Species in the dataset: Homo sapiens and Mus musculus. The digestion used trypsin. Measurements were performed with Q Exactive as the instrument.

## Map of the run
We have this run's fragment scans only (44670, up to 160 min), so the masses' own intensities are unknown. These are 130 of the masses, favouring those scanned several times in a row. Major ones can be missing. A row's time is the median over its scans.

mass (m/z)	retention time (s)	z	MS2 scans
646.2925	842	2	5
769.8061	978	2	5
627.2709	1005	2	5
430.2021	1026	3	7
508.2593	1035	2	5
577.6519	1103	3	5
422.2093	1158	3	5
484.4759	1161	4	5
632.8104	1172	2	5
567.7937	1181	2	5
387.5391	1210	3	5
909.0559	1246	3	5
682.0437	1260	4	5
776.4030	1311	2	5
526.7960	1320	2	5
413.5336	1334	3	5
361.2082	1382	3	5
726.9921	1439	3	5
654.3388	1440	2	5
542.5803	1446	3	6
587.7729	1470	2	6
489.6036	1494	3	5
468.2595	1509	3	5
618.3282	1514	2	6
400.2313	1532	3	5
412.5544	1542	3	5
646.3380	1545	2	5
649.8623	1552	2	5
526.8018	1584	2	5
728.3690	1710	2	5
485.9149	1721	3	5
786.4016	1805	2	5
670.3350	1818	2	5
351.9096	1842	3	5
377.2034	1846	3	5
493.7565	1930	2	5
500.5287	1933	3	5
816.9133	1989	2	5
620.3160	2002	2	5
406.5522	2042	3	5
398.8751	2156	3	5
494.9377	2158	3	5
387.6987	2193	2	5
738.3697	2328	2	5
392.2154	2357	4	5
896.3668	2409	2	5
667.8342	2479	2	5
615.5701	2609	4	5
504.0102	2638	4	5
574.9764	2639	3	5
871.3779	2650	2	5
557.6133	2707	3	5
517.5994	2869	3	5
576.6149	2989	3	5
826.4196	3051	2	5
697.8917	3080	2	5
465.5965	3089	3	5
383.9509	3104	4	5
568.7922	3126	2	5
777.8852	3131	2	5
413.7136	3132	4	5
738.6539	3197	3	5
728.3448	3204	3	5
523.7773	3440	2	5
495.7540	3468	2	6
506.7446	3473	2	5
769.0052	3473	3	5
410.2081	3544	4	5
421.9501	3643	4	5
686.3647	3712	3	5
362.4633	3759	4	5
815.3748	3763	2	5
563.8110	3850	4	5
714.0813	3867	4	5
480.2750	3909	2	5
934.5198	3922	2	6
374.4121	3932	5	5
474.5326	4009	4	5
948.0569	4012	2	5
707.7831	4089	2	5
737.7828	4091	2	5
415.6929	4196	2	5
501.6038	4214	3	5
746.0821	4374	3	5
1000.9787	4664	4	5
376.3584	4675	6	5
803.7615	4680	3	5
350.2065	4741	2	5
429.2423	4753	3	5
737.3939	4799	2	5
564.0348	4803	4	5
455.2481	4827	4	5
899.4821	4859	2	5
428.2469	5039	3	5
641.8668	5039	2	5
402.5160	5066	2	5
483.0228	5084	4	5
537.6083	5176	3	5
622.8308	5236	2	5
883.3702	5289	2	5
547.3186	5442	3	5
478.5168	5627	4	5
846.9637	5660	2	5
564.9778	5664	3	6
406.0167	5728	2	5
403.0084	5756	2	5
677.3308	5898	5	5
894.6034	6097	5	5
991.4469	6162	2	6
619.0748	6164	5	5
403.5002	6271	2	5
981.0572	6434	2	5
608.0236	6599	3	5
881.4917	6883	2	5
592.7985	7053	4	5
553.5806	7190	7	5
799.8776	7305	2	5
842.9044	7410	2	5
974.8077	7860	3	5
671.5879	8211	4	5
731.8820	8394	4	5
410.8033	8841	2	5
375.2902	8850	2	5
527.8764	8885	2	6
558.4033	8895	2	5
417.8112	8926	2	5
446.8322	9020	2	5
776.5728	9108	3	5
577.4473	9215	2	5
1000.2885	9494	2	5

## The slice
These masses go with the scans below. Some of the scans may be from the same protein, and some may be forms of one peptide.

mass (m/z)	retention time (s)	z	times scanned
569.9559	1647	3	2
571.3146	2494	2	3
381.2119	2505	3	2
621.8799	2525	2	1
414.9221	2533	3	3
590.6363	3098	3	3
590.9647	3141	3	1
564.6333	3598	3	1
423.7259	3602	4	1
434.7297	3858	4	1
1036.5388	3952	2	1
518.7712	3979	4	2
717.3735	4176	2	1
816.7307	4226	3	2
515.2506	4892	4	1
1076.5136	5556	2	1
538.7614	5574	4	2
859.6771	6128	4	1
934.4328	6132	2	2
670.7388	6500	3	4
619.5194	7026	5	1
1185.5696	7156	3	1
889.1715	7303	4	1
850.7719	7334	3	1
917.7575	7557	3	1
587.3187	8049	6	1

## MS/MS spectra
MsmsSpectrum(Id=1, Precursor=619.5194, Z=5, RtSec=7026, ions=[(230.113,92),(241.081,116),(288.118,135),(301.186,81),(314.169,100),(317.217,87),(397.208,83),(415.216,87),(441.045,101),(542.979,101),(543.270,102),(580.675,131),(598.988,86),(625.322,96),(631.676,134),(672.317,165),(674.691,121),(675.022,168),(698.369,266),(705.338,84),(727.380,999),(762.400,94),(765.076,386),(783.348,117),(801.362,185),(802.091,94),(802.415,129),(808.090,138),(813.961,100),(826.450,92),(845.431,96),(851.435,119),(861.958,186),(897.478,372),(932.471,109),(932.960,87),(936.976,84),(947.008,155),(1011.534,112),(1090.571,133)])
Interpreted peaks:
317.217  y3 +IGK
762.400  y13^2+
861.958  y15^2+ +AK
897.478  y16^2+ +A
947.008  y17^2+ +V
631.676  y17^3+
1011.534  y18^2+ +E
674.691  y18^3+
698.369  y19^3+ +A
1090.571  y20^2+ +S
727.380  y20^3+
765.076  y21^3+ +I
808.090  y22^3+ +E
314.169  b3 +LAE
415.216  b4 +T
543.270  b5 +Q
672.317  b6 +E
801.362  b7 +E
397.208  b4-H2O
783.348  b7-H2O
230.113  int TQ
288.118  int SAE
675.022  y18^3+ M+1
Candidates, best first: {"LAETQEEISAEVAAKAERVHELNEEIGK": "99%"}
Protein: Putative RNA-binding protein Luc7-like 2 (LUC7L2, Q9Y383)

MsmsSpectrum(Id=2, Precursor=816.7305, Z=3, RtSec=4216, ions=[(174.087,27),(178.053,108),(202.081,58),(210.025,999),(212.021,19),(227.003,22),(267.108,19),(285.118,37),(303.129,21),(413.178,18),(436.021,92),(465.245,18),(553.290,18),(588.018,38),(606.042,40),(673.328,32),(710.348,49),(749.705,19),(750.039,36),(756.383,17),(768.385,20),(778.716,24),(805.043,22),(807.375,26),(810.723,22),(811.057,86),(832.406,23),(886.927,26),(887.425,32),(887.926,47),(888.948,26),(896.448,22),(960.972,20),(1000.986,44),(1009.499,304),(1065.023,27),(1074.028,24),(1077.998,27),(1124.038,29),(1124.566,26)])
Interpreted peaks:
465.245  y4
553.290  y9^2+
832.406  y14^2+
896.448  y15^2+ +K
960.972  y16^2+ +E
1009.499  y17^2+ +P
749.705  y19^3+ +TQ
778.716  y20^3+ +S
202.081  b2 +NS
303.129  b3 +T
1077.998  b19^2+
1000.986  y17-NH3^2+
1065.023  y18-NH3^2+
285.118  b3-H2O
413.178  b4-H2O
174.087  a2
810.723  prec-H2O^3+
811.057  prec-NH3^3+
750.039  y19^3+ M+1
Candidates, best first: {"NSTQPEKESNLDRLNEQGNFK": "90%"}
Protein: E3 ubiquitin-protein ligase RBBP6 (RBBP6, Q7Z6E9)

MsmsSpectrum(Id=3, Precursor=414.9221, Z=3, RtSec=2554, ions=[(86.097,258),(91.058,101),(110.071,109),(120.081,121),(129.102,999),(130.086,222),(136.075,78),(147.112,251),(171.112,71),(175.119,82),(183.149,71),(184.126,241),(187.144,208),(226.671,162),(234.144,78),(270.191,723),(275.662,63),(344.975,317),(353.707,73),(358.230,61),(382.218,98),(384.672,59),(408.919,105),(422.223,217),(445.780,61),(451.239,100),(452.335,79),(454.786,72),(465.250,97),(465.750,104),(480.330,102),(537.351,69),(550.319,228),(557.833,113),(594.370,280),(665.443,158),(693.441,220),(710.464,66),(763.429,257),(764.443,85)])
Interpreted peaks:
147.112  y1 +K
234.144  y2 +S
422.223  y4 +ST
550.319  y5 +K
275.662  y5^2+
353.707  y7^2+ +GV
763.429  y8 +G
382.218  y8^2+
270.191  b2 +RI
184.126  b3^2+ +P
480.330  b4 +I
537.351  b5 +G
594.370  b6 +G
693.441  b7 +V
454.786  b9^2+ +KS
129.102  y1-H2O
130.086  y1-NH3
175.119  b3-H2O^2+
445.780  b9-H2O^2+
452.335  a4
665.443  a7
408.919  prec-H2O^3+
171.112  int IG
86.097  L/I immonium
Candidates, best first: {"RIPIGGVKSTSK": "99%"}
Protein: E3 ubiquitin-protein ligase RBBP6 (RBBP6, Q7Z6E9)

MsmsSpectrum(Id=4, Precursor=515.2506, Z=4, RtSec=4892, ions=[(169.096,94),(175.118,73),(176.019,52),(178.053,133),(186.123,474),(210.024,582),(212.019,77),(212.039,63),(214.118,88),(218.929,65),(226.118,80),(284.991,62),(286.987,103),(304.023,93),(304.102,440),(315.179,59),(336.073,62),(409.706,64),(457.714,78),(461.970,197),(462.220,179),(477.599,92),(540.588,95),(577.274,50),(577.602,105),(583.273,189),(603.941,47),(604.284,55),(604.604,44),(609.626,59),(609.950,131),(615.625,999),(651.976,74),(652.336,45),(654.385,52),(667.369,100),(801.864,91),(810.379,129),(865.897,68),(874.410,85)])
Interpreted peaks:
175.118  y1 +R
810.379  y12^2+
540.588  y12^3+
874.410  y13^2+ +Q
583.273  y13^3+
615.625  y14^3+ +P
461.970  y14^4+
214.118  b2 +NV
801.864  y12-NH3^2+
865.897  y13-NH3^2+
186.123  a2
226.118  int PQ
462.220  y14^4+ M+1
Candidates, best first: {"NVPQGETEREYFNRYR": "90%"}
Protein: E3 ubiquitin-protein ligase RBBP6 (RBBP6, Q7Z6E9)

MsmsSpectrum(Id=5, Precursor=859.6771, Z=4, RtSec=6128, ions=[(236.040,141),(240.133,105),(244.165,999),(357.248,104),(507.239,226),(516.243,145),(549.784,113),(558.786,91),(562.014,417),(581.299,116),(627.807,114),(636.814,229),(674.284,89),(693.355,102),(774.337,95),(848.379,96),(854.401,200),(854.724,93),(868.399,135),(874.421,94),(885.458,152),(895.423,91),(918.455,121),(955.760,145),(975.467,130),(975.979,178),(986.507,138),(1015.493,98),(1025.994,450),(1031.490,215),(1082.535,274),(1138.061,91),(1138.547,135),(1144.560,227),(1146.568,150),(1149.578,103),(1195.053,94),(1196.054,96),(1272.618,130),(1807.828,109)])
Interpreted peaks:
244.165  y2 +PK
357.248  y3 +I
885.458  y8
986.507  y9 +T
1149.578  y10 +Y
918.455  y16^2+
975.467  y17^2+ +N
1025.994  y18^2+ +T
1082.535  y19^2+ +I
1146.568  y20^2+ +Q
1031.490  b9
516.243  b9^2+
1144.560  b10 +L
1272.618  b11 +Q
636.814  b11^2+
693.355  b12^2+ +I
874.421  y15-NH3^2+
1138.061  y20-NH3^2+
240.133  b2-H2O
507.239  b9-H2O^2+
627.807  b11-H2O^2+
Candidates, best first: {"EKLKAADC(+57.02)DLQITNAQTKEEYTDDNALIPK": "90%"}
Protein: E3 ubiquitin-protein ligase RBBP6 (RBBP6, Q7Z6E9)

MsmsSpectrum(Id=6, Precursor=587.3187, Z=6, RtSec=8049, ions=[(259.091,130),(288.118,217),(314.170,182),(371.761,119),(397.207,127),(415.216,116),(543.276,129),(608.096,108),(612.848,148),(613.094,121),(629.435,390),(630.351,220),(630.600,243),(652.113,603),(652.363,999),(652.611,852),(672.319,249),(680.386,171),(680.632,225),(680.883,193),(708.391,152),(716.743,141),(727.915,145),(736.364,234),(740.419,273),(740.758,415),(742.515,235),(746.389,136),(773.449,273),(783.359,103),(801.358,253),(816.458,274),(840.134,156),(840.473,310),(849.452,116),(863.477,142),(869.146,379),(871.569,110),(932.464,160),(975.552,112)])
Against scan 1, this peptide measures about 425.31 Da heavier. Shared peaks include scan 1's b3, b4, b5, b6 and b7. Shifted by that mass, divided by the ion's charge: that scan's y3 to 742.515 (y7 here), y17^3+ to 773.449 (y21^3+ here), y18^3+ to 816.458 (y22^3+ here), y19^3+ to 840.134 (y23^3+ here), y20^3+ to 869.146 (y24^3+ here).
Interpreted peaks:
629.435  y6
742.515  y7 +I
371.761  y7^2+
871.569  y8 +E
716.743  y19^3+
740.419  y20^3+ +A
773.449  y21^3+ +V
816.458  y22^3+ +E
840.134  y23^3+ +A
869.146  y24^3+ +S
314.170  b3 +LAE
415.216  b4 +T
543.276  b5 +Q
672.319  b6 +E
801.358  b7 +E
397.207  b4-H2O
783.359  b7-H2O
288.118  int SAE
740.758  y20^3+ M+1
840.473  y23^3+ M+1
Candidates, best first: {"LAETQEEISAEVAAKAERVHELNEEIGKLLAK": "90%"}
Protein: Putative RNA-binding protein Luc7-like 2 (LUC7L2, Q9Y383)

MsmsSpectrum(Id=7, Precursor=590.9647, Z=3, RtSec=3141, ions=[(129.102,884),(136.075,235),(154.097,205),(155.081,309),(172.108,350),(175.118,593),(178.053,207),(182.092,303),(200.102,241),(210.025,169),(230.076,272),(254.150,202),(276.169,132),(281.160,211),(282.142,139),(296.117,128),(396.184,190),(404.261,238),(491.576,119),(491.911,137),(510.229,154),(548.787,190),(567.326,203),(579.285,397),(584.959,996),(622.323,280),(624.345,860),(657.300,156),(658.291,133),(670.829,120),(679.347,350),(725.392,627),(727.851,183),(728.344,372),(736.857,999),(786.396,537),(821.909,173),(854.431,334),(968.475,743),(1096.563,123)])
Interpreted peaks:
175.118  y1 +R
404.261  y3 +TK
567.326  y4 +Y
624.345  y5 +G
725.392  y6 +T
854.431  y7 +E
968.475  y8 +N
1096.563  y9 +K
548.787  y9^2+
622.323  y10^2+ +F
679.347  y11^2+ +N
736.857  y12^2+ +N(+0.98)
491.576  y12^3+
786.396  y13^2+ +V
821.909  y14^2+ +A
200.102  b2 +QA
670.829  y11-NH3^2+
727.851  y12-H2O^2+
728.344  y12-NH3^2+
182.092  b2-H2O
281.160  b3-H2O
282.142  b3-NH3
396.184  b4-H2O
510.229  b5-H2O
657.300  b6-H2O
172.108  a2
584.959  prec-H2O^3+
230.076  int N(+0.98)N
276.169  int FK
136.075  Y immonium
491.911  y12^3+ M+1
Candidates, best first: {"QAVN(+0.98)NFKNETGYTKR": "95%"}
Protein: E3 ubiquitin-protein ligase RBBP6 (RBBP6, Q7Z6E9)

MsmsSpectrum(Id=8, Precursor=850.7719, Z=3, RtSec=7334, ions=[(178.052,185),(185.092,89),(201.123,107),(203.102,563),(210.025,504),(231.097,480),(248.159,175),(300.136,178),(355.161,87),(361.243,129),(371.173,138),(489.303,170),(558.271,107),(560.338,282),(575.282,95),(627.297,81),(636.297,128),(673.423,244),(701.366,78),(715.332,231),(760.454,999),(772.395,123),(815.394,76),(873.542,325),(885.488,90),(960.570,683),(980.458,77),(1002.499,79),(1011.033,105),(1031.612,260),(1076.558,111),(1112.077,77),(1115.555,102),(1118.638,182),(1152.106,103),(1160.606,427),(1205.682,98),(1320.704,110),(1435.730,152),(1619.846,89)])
Interpreted peaks:
248.159  y2 +TK
361.243  y3 +L
489.303  y4 +Q
560.338  y5 +A
673.423  y6 +L
760.454  y7 +S
873.542  y8 +I
960.570  y9 +S
1031.612  y10 +A
1118.638  y11 +S
1205.682  y12 +S
1320.704  y13 +D
1435.730  y14 +D
1619.846  y16 +AI
1011.033  y20^2+
1076.558  y21^2+ +M
1112.077  y22^2+ +A
1160.606  y23^2+ +P
231.097  b2 +TE
1002.499  b10
203.102  a2
201.123  int SI
300.136  int PAM
371.173  int PAMA
Candidates, best first: {"TEPAMATTKAIDDSSASISLAQLTK": "99%"}
Protein: E3 ubiquitin-protein ligase RBBP6 (RBBP6, Q7Z6E9)

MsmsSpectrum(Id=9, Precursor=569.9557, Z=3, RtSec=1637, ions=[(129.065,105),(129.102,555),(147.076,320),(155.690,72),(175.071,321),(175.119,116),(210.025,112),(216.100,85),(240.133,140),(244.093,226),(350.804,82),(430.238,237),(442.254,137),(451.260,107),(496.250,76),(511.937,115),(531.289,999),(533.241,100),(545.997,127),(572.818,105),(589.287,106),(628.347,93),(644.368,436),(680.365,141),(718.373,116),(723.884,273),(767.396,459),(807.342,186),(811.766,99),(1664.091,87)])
Interpreted peaks:
175.119  y1 +R
430.238  y4 +GTP
531.289  y5 +T
644.368  y6 +I
451.260  y8^2+ +EK
572.818  y10^2+ +KD
680.365  y12^2+ +SQ
723.884  y13^2+ +S
767.396  y14^2+ +S
175.071  b2 +SS
807.342  b8
589.287  b11^2+ +EKI
442.254  y8-H2O^2+
244.093  b3-H2O
147.076  a2
Candidates, best first: {"SSSSSQKDEKITGTPR": "99%"}
Protein: E3 ubiquitin-protein ligase RBBP6 (RBBP6, Q7Z6E9)

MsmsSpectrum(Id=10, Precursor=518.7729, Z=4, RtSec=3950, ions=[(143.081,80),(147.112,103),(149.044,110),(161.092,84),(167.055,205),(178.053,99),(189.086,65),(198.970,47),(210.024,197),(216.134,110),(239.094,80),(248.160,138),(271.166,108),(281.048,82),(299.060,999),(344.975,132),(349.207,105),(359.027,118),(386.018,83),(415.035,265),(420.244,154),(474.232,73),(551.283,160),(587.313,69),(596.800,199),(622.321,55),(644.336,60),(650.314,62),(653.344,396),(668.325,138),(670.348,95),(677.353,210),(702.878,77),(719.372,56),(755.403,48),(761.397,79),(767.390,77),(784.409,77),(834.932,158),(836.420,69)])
Interpreted peaks:
147.112  y1 +K
248.160  y2 +T
349.207  y3 +T
420.244  y4 +A
551.283  y5 +M
622.321  y6 +A
719.372  y7 +P
596.800  y11^2+
653.344  y12^2+ +I
702.878  y13^2+ +V
784.409  y14^2+ +Y
834.932  y15^2+ +T
189.086  b2 +ST
668.325  b6
767.390  b7 +V
677.353  b12^2+
761.397  b14^2+ +PA
644.336  y12-H2O^2+
650.314  b6-H2O
161.092  a2
216.134  int SK
474.232  int SRTE
Candidates, best first: {"STSKTYVISRTEPAMATTK": "99%"}
Protein: E3 ubiquitin-protein ligase RBBP6 (RBBP6, Q7Z6E9)

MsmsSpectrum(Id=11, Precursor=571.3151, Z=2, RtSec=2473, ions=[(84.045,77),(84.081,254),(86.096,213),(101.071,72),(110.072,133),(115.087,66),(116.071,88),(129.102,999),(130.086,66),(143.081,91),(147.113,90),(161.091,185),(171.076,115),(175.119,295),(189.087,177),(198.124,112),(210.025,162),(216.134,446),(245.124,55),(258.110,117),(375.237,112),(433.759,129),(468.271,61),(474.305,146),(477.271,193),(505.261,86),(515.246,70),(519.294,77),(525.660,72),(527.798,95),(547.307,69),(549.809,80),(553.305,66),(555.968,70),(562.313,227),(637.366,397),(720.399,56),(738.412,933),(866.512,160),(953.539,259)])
Interpreted peaks:
175.119  y1 +R
375.237  y3 +IS
474.305  y4 +V
637.366  y5 +Y
738.412  y6 +T
866.512  y7 +K
433.759  y7^2+
953.539  y8 +S
477.271  y8^2+
527.798  y9^2+ +T
189.087  b2 +ST
505.261  b5 +SKT
245.124  y2-NH3
720.399  y6-H2O
468.271  y8-H2O^2+
171.076  b2-H2O
258.110  b3-H2O
161.091  a2
562.313  prec-H2O^2+
198.124  int SK-H2O
216.134  int SK
84.081  K-NH3 immonium
86.096  L/I immonium
Candidates, best first: {"STSKTYVISR": "99%"}
Protein: E3 ubiquitin-protein ligase RBBP6 (RBBP6, Q7Z6E9)

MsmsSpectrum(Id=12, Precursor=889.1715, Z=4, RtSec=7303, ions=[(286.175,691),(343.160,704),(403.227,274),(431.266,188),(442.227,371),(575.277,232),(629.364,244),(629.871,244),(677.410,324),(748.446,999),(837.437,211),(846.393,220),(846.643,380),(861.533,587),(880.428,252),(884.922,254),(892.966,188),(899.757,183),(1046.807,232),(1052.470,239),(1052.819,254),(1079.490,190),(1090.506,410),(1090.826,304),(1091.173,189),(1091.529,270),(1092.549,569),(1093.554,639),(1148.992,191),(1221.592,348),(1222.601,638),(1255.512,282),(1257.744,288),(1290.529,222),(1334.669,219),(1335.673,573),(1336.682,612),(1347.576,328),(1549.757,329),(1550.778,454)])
Interpreted peaks:
677.410  y5
748.446  y6 +A
861.533  y7 +I
431.266  y7^2+
1257.744  y11
629.364  y11^2+
837.437  y15^2+
1052.470  y27^3+
286.175  b3 +TAL
1148.992  b20^2+
1290.529  b23^2+ +PDA
892.966  y16-NH3^2+
1091.529  y19-H2O^2+
1079.490  b10-H2O
884.922  prec-NH3^4+
629.871  y11^2+ M+1
Candidates, best first: {"TALLESDEHTC(+57.02)PTC(+57.02)HQN(+0.98)DVSPDALIANKFLR": "75%", "something unlisted": "25%"}
Protein: E3 ubiquitin-protein ligase RBBP6 (RBBP6, Q7Z6E9), if the peptide is right

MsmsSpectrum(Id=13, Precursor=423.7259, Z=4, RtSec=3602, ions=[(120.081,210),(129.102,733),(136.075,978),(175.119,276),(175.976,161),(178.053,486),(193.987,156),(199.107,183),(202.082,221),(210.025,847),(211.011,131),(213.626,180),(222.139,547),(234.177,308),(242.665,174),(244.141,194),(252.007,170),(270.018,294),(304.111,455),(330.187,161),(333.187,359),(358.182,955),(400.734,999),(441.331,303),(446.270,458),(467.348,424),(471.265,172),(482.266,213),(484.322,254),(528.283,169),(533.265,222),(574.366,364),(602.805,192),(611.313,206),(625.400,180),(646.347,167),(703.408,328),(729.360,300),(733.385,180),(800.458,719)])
Interpreted peaks:
175.119  y1 +R
333.187  y3 +SA
446.270  y4 +L
574.366  y5 +K
703.408  y6 +E
800.458  y7 +P
400.734  y7^2+
482.266  y8^2+ +Y
611.313  y11^2+ +GSN
244.141  b2 +SR
358.182  b3 +N
471.265  b4 +I
528.283  b5 +G
729.360  b7 +SN
602.805  y11-NH3^2+
330.187  a3
202.082  int SN
136.075  Y immonium
Candidates, best first: {"SRNIGSNYPEKLSAR": "99%"}
Protein: E3 ubiquitin-protein ligase RBBP6 (RBBP6, Q7Z6E9)

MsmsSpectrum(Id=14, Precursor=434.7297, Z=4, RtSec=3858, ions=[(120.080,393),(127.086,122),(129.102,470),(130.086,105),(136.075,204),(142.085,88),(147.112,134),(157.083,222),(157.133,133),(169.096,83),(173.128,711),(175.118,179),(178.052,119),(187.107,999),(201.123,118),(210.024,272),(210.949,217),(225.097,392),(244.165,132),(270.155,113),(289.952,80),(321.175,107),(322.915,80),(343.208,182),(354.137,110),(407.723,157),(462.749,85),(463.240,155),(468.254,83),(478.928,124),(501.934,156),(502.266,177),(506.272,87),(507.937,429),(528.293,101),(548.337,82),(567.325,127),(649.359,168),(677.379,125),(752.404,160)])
Interpreted peaks:
147.112  y1 +K
321.175  y3 +SS
548.337  y5 +VK
677.379  y6 +E
407.723  y7^2+ +H
528.293  y9^2+ +IQ
649.359  y11^2+ +EI
478.928  y12^3+ +H
507.937  y13^3+ +S
129.102  y1-H2O
130.086  y1-NH3
462.749  y8-H2O^2+
463.240  y8-NH3^2+
187.107  a2
354.137  int SHE
Candidates, best first: {"DVSHEIIQHEVKSSK": "99%"}
Protein: E3 ubiquitin-protein ligase RBBP6 (RBBP6, Q7Z6E9)

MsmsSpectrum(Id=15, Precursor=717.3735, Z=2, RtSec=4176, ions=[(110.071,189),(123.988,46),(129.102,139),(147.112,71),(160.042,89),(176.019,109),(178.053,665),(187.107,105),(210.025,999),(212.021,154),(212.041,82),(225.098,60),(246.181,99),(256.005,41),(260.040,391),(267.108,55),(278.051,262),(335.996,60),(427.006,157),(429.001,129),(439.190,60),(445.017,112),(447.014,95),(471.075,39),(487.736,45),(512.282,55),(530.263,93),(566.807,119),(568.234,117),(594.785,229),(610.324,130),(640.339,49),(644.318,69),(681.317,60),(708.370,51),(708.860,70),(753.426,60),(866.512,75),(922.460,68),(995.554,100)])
Interpreted peaks:
147.112  y1 +K
246.181  y2 +V
512.282  y4 +HE
640.339  y5 +Q
753.426  y6 +I
866.512  y7 +I
995.554  y8 +E
566.807  y9^2+ +H
610.324  y10^2+ +S
439.190  b4
568.234  b5 +E
681.317  b6 +I
922.460  b8 +IQ
530.263  b9^2+ +H
594.785  b10^2+ +E
644.318  b11^2+ +V
129.102  y1-H2O
187.107  a2
708.370  prec-H2O^2+
708.860  prec-NH3^2+
110.071  H immonium
Candidates, best first: {"DVSHEIIQHEVK": "99%"}
Protein: E3 ubiquitin-protein ligase RBBP6 (RBBP6, Q7Z6E9)

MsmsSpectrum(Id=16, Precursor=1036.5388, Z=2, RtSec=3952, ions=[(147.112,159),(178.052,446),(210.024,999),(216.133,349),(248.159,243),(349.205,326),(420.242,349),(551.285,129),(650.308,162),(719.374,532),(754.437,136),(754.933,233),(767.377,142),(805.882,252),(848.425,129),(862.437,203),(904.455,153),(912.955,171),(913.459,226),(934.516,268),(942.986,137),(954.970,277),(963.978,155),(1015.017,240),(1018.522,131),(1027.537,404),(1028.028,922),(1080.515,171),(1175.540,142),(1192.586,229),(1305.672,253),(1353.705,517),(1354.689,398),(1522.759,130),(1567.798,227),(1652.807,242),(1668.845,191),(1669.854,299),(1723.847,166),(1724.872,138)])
Same neutral mass as scan 10, in a different charge state and at about the same time. Recurring here: scan 10's b7, y1, y2, y3, y4, y5 and y7.
Interpreted peaks:
147.112  y1 +K
248.159  y2 +T
349.205  y3 +T
420.242  y4 +A
551.285  y5 +M
719.374  y7 +PA
848.425  y8 +E
1192.586  y11 +SRT
1305.672  y12 +I
1567.798  y14 +YV
1668.845  y15 +T
767.377  b7
1353.705  b12
1652.807  b15 +PAM
1723.847  b16 +A
862.437  b16^2+
912.955  b17^2+ +T
650.308  b6-H2O
904.455  b17-NH3^2+
954.970  b18-NH3^2+
1027.537  prec-H2O^2+
1028.028  prec-NH3^2+
216.133  int SK
913.459  b17^2+ M+1
1669.854  y15 M+1
Candidates, best first: {"STSKTYVISRTEPAMATTK": "99%"}
Protein: E3 ubiquitin-protein ligase RBBP6 (RBBP6, Q7Z6E9)

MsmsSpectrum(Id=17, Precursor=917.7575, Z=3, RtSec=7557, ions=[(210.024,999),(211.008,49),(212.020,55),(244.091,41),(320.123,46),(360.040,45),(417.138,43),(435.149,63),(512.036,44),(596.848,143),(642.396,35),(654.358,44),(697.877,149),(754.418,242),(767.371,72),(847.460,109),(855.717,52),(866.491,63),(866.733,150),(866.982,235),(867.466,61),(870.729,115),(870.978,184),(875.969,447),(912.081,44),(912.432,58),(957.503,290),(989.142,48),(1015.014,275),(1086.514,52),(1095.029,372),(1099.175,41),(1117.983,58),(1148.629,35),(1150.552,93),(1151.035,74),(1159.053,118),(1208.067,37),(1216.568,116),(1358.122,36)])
Interpreted peaks:
642.396  y6
596.848  y11^2+
654.358  y12^2+ +D
697.877  y13^2+ +S
754.418  y14^2+ +L
847.460  y15^2+ +W
875.969  y16^2+ +G
957.503  y17^2+ +Y
1015.014  y18^2+ +D
1095.029  y19^2+ +C(+57.02)
1159.053  y20^2+ +Q
1216.568  y21^2+ +D
320.123  b3 +N(+0.98)GF
435.149  b4 +D
867.466  y16-NH3^2+
1086.514  y19-NH3^2+
1150.552  y20-NH3^2+
1208.067  y21-NH3^2+
417.138  b4-H2O
912.081  prec-NH3^3+
244.091  int DQ
Candidates, best first: {"N(+0.98)GFDQC(+57.02)DYGWLSDASVRHPVTVAR": "98%"}
Protein: Versican core protein (VCAN, P13611)

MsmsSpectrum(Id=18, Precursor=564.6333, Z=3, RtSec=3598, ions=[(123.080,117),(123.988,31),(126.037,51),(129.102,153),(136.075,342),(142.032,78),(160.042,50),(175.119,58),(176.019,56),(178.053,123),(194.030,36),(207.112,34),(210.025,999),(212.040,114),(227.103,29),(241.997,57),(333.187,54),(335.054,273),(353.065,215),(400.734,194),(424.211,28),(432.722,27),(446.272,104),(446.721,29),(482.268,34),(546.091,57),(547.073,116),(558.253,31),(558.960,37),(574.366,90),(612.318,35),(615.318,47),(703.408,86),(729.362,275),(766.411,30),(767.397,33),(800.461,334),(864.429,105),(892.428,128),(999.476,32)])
Same neutral mass as scan 13, at another charge and at about the same time. The peaks in common include that scan's y1, y3, y4, y5, y6, y7, y7^2+ and y8^2+.
Interpreted peaks:
175.119  y1 +R
333.187  y3 +SA
446.272  y4 +L
574.366  y5 +K
703.408  y6 +E
800.461  y7 +P
400.734  y7^2+
482.268  y8^2+ +Y
615.318  b6
729.362  b7 +N
892.428  b8 +Y
446.721  b8^2+
864.429  a8
558.960  prec-NH3^3+
136.075  Y immonium
Candidates, best first: {"SRNIGSNYPEKLSAR": "99%"}
Protein: E3 ubiquitin-protein ligase RBBP6 (RBBP6, Q7Z6E9)

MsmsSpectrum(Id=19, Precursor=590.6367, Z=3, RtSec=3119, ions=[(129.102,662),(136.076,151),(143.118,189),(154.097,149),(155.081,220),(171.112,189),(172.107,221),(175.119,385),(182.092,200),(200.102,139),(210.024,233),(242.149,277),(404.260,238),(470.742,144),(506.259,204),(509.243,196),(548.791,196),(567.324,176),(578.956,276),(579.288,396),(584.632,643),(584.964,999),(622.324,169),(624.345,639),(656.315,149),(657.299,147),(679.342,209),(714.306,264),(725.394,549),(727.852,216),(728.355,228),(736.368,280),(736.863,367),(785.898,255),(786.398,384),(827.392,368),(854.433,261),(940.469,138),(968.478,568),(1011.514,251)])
Relative to scan 7, the neutral mass is about 0.98 Da lighter. Recurring here: that scan's y4, y5, y6, y7, y8, y9^2+, y10^2+ and y11^2+. Shifted by that mass, divided by the ion's charge: that scan's y12^2+ to 736.368, y13^2+ to 785.898.
Interpreted peaks:
175.119  y1 +R
404.260  y3 +TK
567.324  y4 +Y
624.345  y5 +G
725.394  y6 +T
854.433  y7 +E
968.478  y8 +N
548.791  y9^2+ +K
622.324  y10^2+ +F
679.342  y11^2+ +N
736.368  y12^2+ +N
785.898  y13^2+ +V
200.102  b2 +QA
727.852  y12-NH3^2+
182.092  b2-H2O
509.243  b5-H2O
656.315  b6-H2O
657.299  b6-NH3
172.107  a2
584.632  prec-H2O^3+
584.964  prec-NH3^3+
143.118  int AV-CO
171.112  int AV
136.076  Y immonium
728.355  y12-NH3^2+ M+1
786.398  y13^2+ M+1
Candidates, best first: {"QAVNNFKNETGYTKR": "99%"}
Protein: E3 ubiquitin-protein ligase RBBP6 (RBBP6, Q7Z6E9)

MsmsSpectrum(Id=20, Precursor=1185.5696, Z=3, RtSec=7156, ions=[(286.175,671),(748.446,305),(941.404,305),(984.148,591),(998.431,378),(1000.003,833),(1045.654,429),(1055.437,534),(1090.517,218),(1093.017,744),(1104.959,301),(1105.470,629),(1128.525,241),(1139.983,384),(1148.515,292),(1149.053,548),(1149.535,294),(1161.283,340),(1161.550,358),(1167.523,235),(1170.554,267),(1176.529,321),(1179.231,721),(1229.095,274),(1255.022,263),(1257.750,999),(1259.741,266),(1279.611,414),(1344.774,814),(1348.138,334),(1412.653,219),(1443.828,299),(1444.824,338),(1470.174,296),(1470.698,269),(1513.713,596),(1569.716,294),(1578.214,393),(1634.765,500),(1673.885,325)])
Interpreted peaks:
748.446  y6
1045.654  y9 +ALI
1257.750  y11 +PD
1344.774  y12 +S
1443.828  y13 +V
1673.885  y15 +N(+0.98)D
1149.053  y20^2+
1229.095  y21^2+ +C(+57.02)
1279.611  y22^2+ +T
1348.138  y23^2+ +H
1412.653  y24^2+ +E
1470.174  y25^2+ +D
1513.713  y26^2+ +S
1578.214  y27^2+ +E
1634.765  y28^2+ +L
286.175  b3 +TAL
998.431  b17^2+
1105.470  b19^2+ +DV
1255.022  b22^2+ +SPD
1569.716  y27-NH3^2+
1139.983  b20-H2O^2+
1179.231  prec-H2O^3+
1444.824  y13 M+1
Candidates, best first: {"TALLESDEHTC(+57.02)PTC(+57.02)HQN(+0.98)DVSPDALIANKFLR via the M+1 peak": "85%", "TALLESDEHTC(+57.02)PTC(+57.02)HQ(+0.98)NDVSPDALIANKFLR via the M+1 peak": "5%"}
Protein: E3 ubiquitin-protein ligase RBBP6 (RBBP6, Q7Z6E9)

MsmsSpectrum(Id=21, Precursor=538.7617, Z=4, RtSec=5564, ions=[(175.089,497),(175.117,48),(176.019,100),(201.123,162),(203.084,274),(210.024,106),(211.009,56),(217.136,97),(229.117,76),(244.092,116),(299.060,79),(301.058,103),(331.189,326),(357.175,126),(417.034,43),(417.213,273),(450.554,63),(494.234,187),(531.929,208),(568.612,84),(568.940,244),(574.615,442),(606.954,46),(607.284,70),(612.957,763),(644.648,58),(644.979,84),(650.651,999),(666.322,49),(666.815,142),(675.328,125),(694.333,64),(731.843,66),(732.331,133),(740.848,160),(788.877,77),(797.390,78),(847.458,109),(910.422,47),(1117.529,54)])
Interpreted peaks:
175.117  y1 +R
331.189  y5^2+
417.213  y7^2+ +GD
675.328  y12^2+
450.554  y12^3+
740.848  y13^2+ +M
494.234  y13^3+
797.390  y14^2+ +L
531.929  y14^3+
574.615  y15^3+ +Q
612.957  y16^3+ +D
650.651  y17^3+ +L
694.333  y18^3+ +M
203.084  b2 +AM
666.322  y12-H2O^2+
666.815  y12-NH3^2+
731.843  y13-H2O^2+
732.331  y13-NH3^2+
788.877  y14-NH3^2+
910.422  y16-NH3^2+
175.089  a2
201.123  int LD-CO
229.117  int LD
244.092  int DQ
357.175  int LDQ
Candidates, best first: {"AMLDQLMGTSRDGDTTRQR": "99%"}
Protein: Putative RNA-binding protein Luc7-like 2 (LUC7L2, Q9Y383)

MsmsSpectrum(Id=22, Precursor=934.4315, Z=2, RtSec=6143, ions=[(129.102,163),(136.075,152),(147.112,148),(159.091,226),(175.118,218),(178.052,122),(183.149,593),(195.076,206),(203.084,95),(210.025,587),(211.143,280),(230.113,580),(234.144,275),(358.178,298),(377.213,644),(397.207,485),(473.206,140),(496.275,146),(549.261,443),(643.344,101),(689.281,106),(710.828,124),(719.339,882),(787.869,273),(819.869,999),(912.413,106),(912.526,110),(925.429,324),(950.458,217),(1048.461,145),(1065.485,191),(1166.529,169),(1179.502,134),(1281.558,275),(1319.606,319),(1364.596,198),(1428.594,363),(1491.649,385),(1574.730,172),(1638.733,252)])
Interpreted peaks:
175.118  y1 +R
377.213  y3 +TT
549.261  y5 +GD
1065.485  y10
719.339  y13^2+ +QLM
203.084  b2 +AM
1319.606  b12
1491.649  b14 +GD
1179.502  y11-NH3
710.828  y13-NH3^2+
925.429  prec-H2O^2+
Candidates, best first: {"AMLDQLMGTSRDGDTTR": "90%"}
Protein: Putative RNA-binding protein Luc7-like 2 (LUC7L2, Q9Y383)

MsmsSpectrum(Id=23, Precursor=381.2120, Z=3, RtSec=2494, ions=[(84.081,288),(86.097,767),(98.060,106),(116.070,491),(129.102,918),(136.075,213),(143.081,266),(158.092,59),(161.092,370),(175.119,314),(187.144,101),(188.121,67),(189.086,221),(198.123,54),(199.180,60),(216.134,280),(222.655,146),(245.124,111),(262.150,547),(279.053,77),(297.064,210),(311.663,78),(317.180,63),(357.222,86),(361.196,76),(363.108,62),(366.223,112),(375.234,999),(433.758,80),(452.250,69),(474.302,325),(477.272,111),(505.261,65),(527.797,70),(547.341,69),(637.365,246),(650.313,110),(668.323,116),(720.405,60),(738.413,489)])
The same neutral mass as scan 11, in a different charge state and at about the same time. Shared peaks include that scan's y1, y3, y4, y5, y6, y7^2+, y8^2+ and y9^2+.
Interpreted peaks:
175.119  y1 +R
262.150  y2 +S
375.234  y3 +I
188.121  y3^2+
474.302  y4 +V
637.365  y5 +Y
738.413  y6 +T
433.758  y7^2+ +K
477.272  y8^2+ +S
527.797  y9^2+ +T
189.086  b2 +ST
505.261  b5 +SKT
668.323  b6 +Y
158.092  y1-NH3
245.124  y2-NH3
357.222  y3-H2O
720.405  y6-H2O
361.196  y6-NH3^2+
650.313  b6-H2O
161.092  a2
198.123  int SK-H2O
216.134  int SK
317.180  int TSK
84.081  K-NH3 immonium
86.097  L/I immonium
136.075  Y immonium
Candidates, best first: {"STSKTYVISR": "99%"}
Protein: E3 ubiquitin-protein ligase RBBP6 (RBBP6, Q7Z6E9)

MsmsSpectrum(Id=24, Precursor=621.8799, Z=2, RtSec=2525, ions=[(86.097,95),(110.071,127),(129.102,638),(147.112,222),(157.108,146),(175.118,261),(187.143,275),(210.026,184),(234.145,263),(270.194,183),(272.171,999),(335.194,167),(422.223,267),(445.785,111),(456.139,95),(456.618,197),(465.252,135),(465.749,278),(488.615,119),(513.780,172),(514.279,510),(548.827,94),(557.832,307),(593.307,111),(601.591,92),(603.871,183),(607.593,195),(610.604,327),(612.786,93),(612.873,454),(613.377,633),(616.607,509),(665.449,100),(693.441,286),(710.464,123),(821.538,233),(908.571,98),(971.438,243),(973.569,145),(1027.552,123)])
The same neutral mass as scan 3, in a different charge state and at about the same time. Recurring here: scan 3's b2, b7, y1, y2 and y4.
Interpreted peaks:
147.112  y1 +K
234.145  y2 +S
335.194  y3 +T
422.223  y4 +S
973.569  y10
270.194  b2 +RI
693.441  b7
821.538  b8 +K
908.571  b9 +S
548.827  b11^2+ +TS
129.102  y1-H2O
445.785  b9-H2O^2+
665.449  a7
612.873  prec-H2O^2+
613.377  prec-NH3^2+
86.097  L/I immonium
Candidates, best first: {"RIPIGGVKSTSK": "99%"}
Protein: E3 ubiquitin-protein ligase RBBP6 (RBBP6, Q7Z6E9)

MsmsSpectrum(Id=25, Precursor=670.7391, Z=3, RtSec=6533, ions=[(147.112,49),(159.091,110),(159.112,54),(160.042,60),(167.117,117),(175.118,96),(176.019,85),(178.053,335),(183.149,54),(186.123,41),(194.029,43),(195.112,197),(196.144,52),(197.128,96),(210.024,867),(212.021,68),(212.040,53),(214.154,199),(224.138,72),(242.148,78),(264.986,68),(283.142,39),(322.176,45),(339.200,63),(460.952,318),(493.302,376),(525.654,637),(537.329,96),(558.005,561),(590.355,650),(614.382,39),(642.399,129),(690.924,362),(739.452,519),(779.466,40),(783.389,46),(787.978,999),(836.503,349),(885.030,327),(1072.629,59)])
Interpreted peaks:
175.118  y1 +R
537.329  y9^2+
642.399  y11^2+ +PI
690.924  y12^2+ +P
739.452  y13^2+ +P
787.978  y14^2+ +P
836.503  y15^2+ +P
558.005  y15^3+
885.030  y16^2+ +P
590.355  y16^3+
242.148  b2 +QL
339.200  b3 +P
779.466  y14-NH3^2+
224.138  b2-H2O
322.176  b3-NH3
214.154  a2
Candidates, best first: {"QLPPPPPPIPPPRPLIQR": "90%"}
Protein: E3 ubiquitin-protein ligase RBBP6 (RBBP6, Q7Z6E9)

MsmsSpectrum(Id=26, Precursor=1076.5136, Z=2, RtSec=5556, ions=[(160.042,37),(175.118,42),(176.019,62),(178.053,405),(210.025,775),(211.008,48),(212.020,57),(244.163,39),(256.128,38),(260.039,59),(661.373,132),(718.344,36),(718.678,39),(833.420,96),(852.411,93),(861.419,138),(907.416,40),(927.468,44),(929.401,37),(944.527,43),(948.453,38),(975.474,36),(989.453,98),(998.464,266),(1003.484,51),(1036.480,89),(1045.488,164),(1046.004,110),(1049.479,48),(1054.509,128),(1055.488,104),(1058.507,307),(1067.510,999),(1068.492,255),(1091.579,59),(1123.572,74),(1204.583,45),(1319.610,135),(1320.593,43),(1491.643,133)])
Against scan 22, this peptide measures about 284.16 Da heavier. Recurring here: scan 22's b12, b14 and y1. Moved by the same mass, divided by the ion's charge: that scan's y3 to 661.373 (y5 here), y5 to 833.420 (y7 here), y13^2+ to 861.419 (y15^2+ here).
Interpreted peaks:
175.118  y1 +R
661.373  y5
833.420  y7 +GD
948.453  y8 +D
861.419  y15^2+
975.474  y17^2+ +LD
1204.583  b11
1319.610  b12 +D
1491.643  b14 +GD
989.453  b18^2+
852.411  y15-H2O^2+
1067.510  prec-H2O^2+
Candidates, best first: {"AMLDQLMGTSRDGDTTRQR": "90%"}
Protein: Putative RNA-binding protein Luc7-like 2 (LUC7L2, Q9Y383)

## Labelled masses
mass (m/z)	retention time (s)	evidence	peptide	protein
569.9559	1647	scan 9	SSSSSQKDEKITGTPR	RBBP6
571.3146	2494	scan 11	STSKTYVISR	RBBP6
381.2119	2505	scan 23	STSKTYVISR	RBBP6
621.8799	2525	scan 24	RIPIGGVKSTSK	RBBP6
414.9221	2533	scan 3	RIPIGGVKSTSK	RBBP6
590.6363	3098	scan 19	QAVNNFKNETGYTKR	RBBP6
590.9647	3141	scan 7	QAVN(+0.98)NFKNETGYTKR	RBBP6
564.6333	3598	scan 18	SRNIGSNYPEKLSAR	RBBP6
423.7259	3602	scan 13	SRNIGSNYPEKLSAR	RBBP6
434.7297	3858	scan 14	DVSHEIIQHEVKSSK	RBBP6
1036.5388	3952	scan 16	STSKTYVISRTEPAMATTK	RBBP6
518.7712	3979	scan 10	STSKTYVISRTEPAMATTK	RBBP6
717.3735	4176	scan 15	DVSHEIIQHEVK	RBBP6
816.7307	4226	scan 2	NSTQPEKESNLDRLNEQGNFK	RBBP6
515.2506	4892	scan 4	NVPQGETEREYFNRYR	RBBP6
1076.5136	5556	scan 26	AMLDQLMGTSRDGDTTRQR	LUC7L2
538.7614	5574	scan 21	AMLDQLMGTSRDGDTTRQR	LUC7L2
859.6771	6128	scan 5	EKLKAADC(+57.02)DLQITNAQTKEEYTDDNALIPK	RBBP6
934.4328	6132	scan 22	AMLDQLMGTSRDGDTTR	LUC7L2
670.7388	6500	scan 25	QLPPPPPPIPPPRPLIQR	RBBP6
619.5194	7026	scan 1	LAETQEEISAEVAAKAERVHELNEEIGK	LUC7L2
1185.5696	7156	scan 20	TALLESDEHTC(+57.02)PTC(+57.02)HQN(+0.98)DVSPDALIANKFLR via the M+1 peak	RBBP6
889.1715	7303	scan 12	TALLESDEHTC(+57.02)PTC(+57.02)HQN(+0.98)DVSPDALIANKFLR (uncertain)	RBBP6, if the peptide is right
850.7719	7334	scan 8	TEPAMATTKAIDDSSASISLAQLTK	RBBP6
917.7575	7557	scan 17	N(+0.98)GFDQC(+57.02)DYGWLSDASVRHPVTVAR	VCAN
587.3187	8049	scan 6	LAETQEEISAEVAAKAERVHELNEEIGKLLAK	LUC7L2

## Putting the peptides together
- Scans 1, 6, 21, 22 and 26: 4 peptides of Putative RNA-binding protein Luc7-like 2 (LUC7L2, Q9Y383). These scans cover residues 9-27 and 108-139 of its 392 residues.
- Scans 2, 3, 4, 5, 7, 8, 9, 10, 11, 13, 14, 15, 16, 18, 19, 20, 23, 24 and 25: 14 peptides of E3 ubiquitin-protein ligase RBBP6 (RBBP6, Q7Z6E9). These scans cover residues 37-66, 74-116, 286-331, 335-352, 785-800, 891-905, 1074-1089, 1379-1393 and 1421-1441 of its 1792 residues. Scan 12 may belong here too.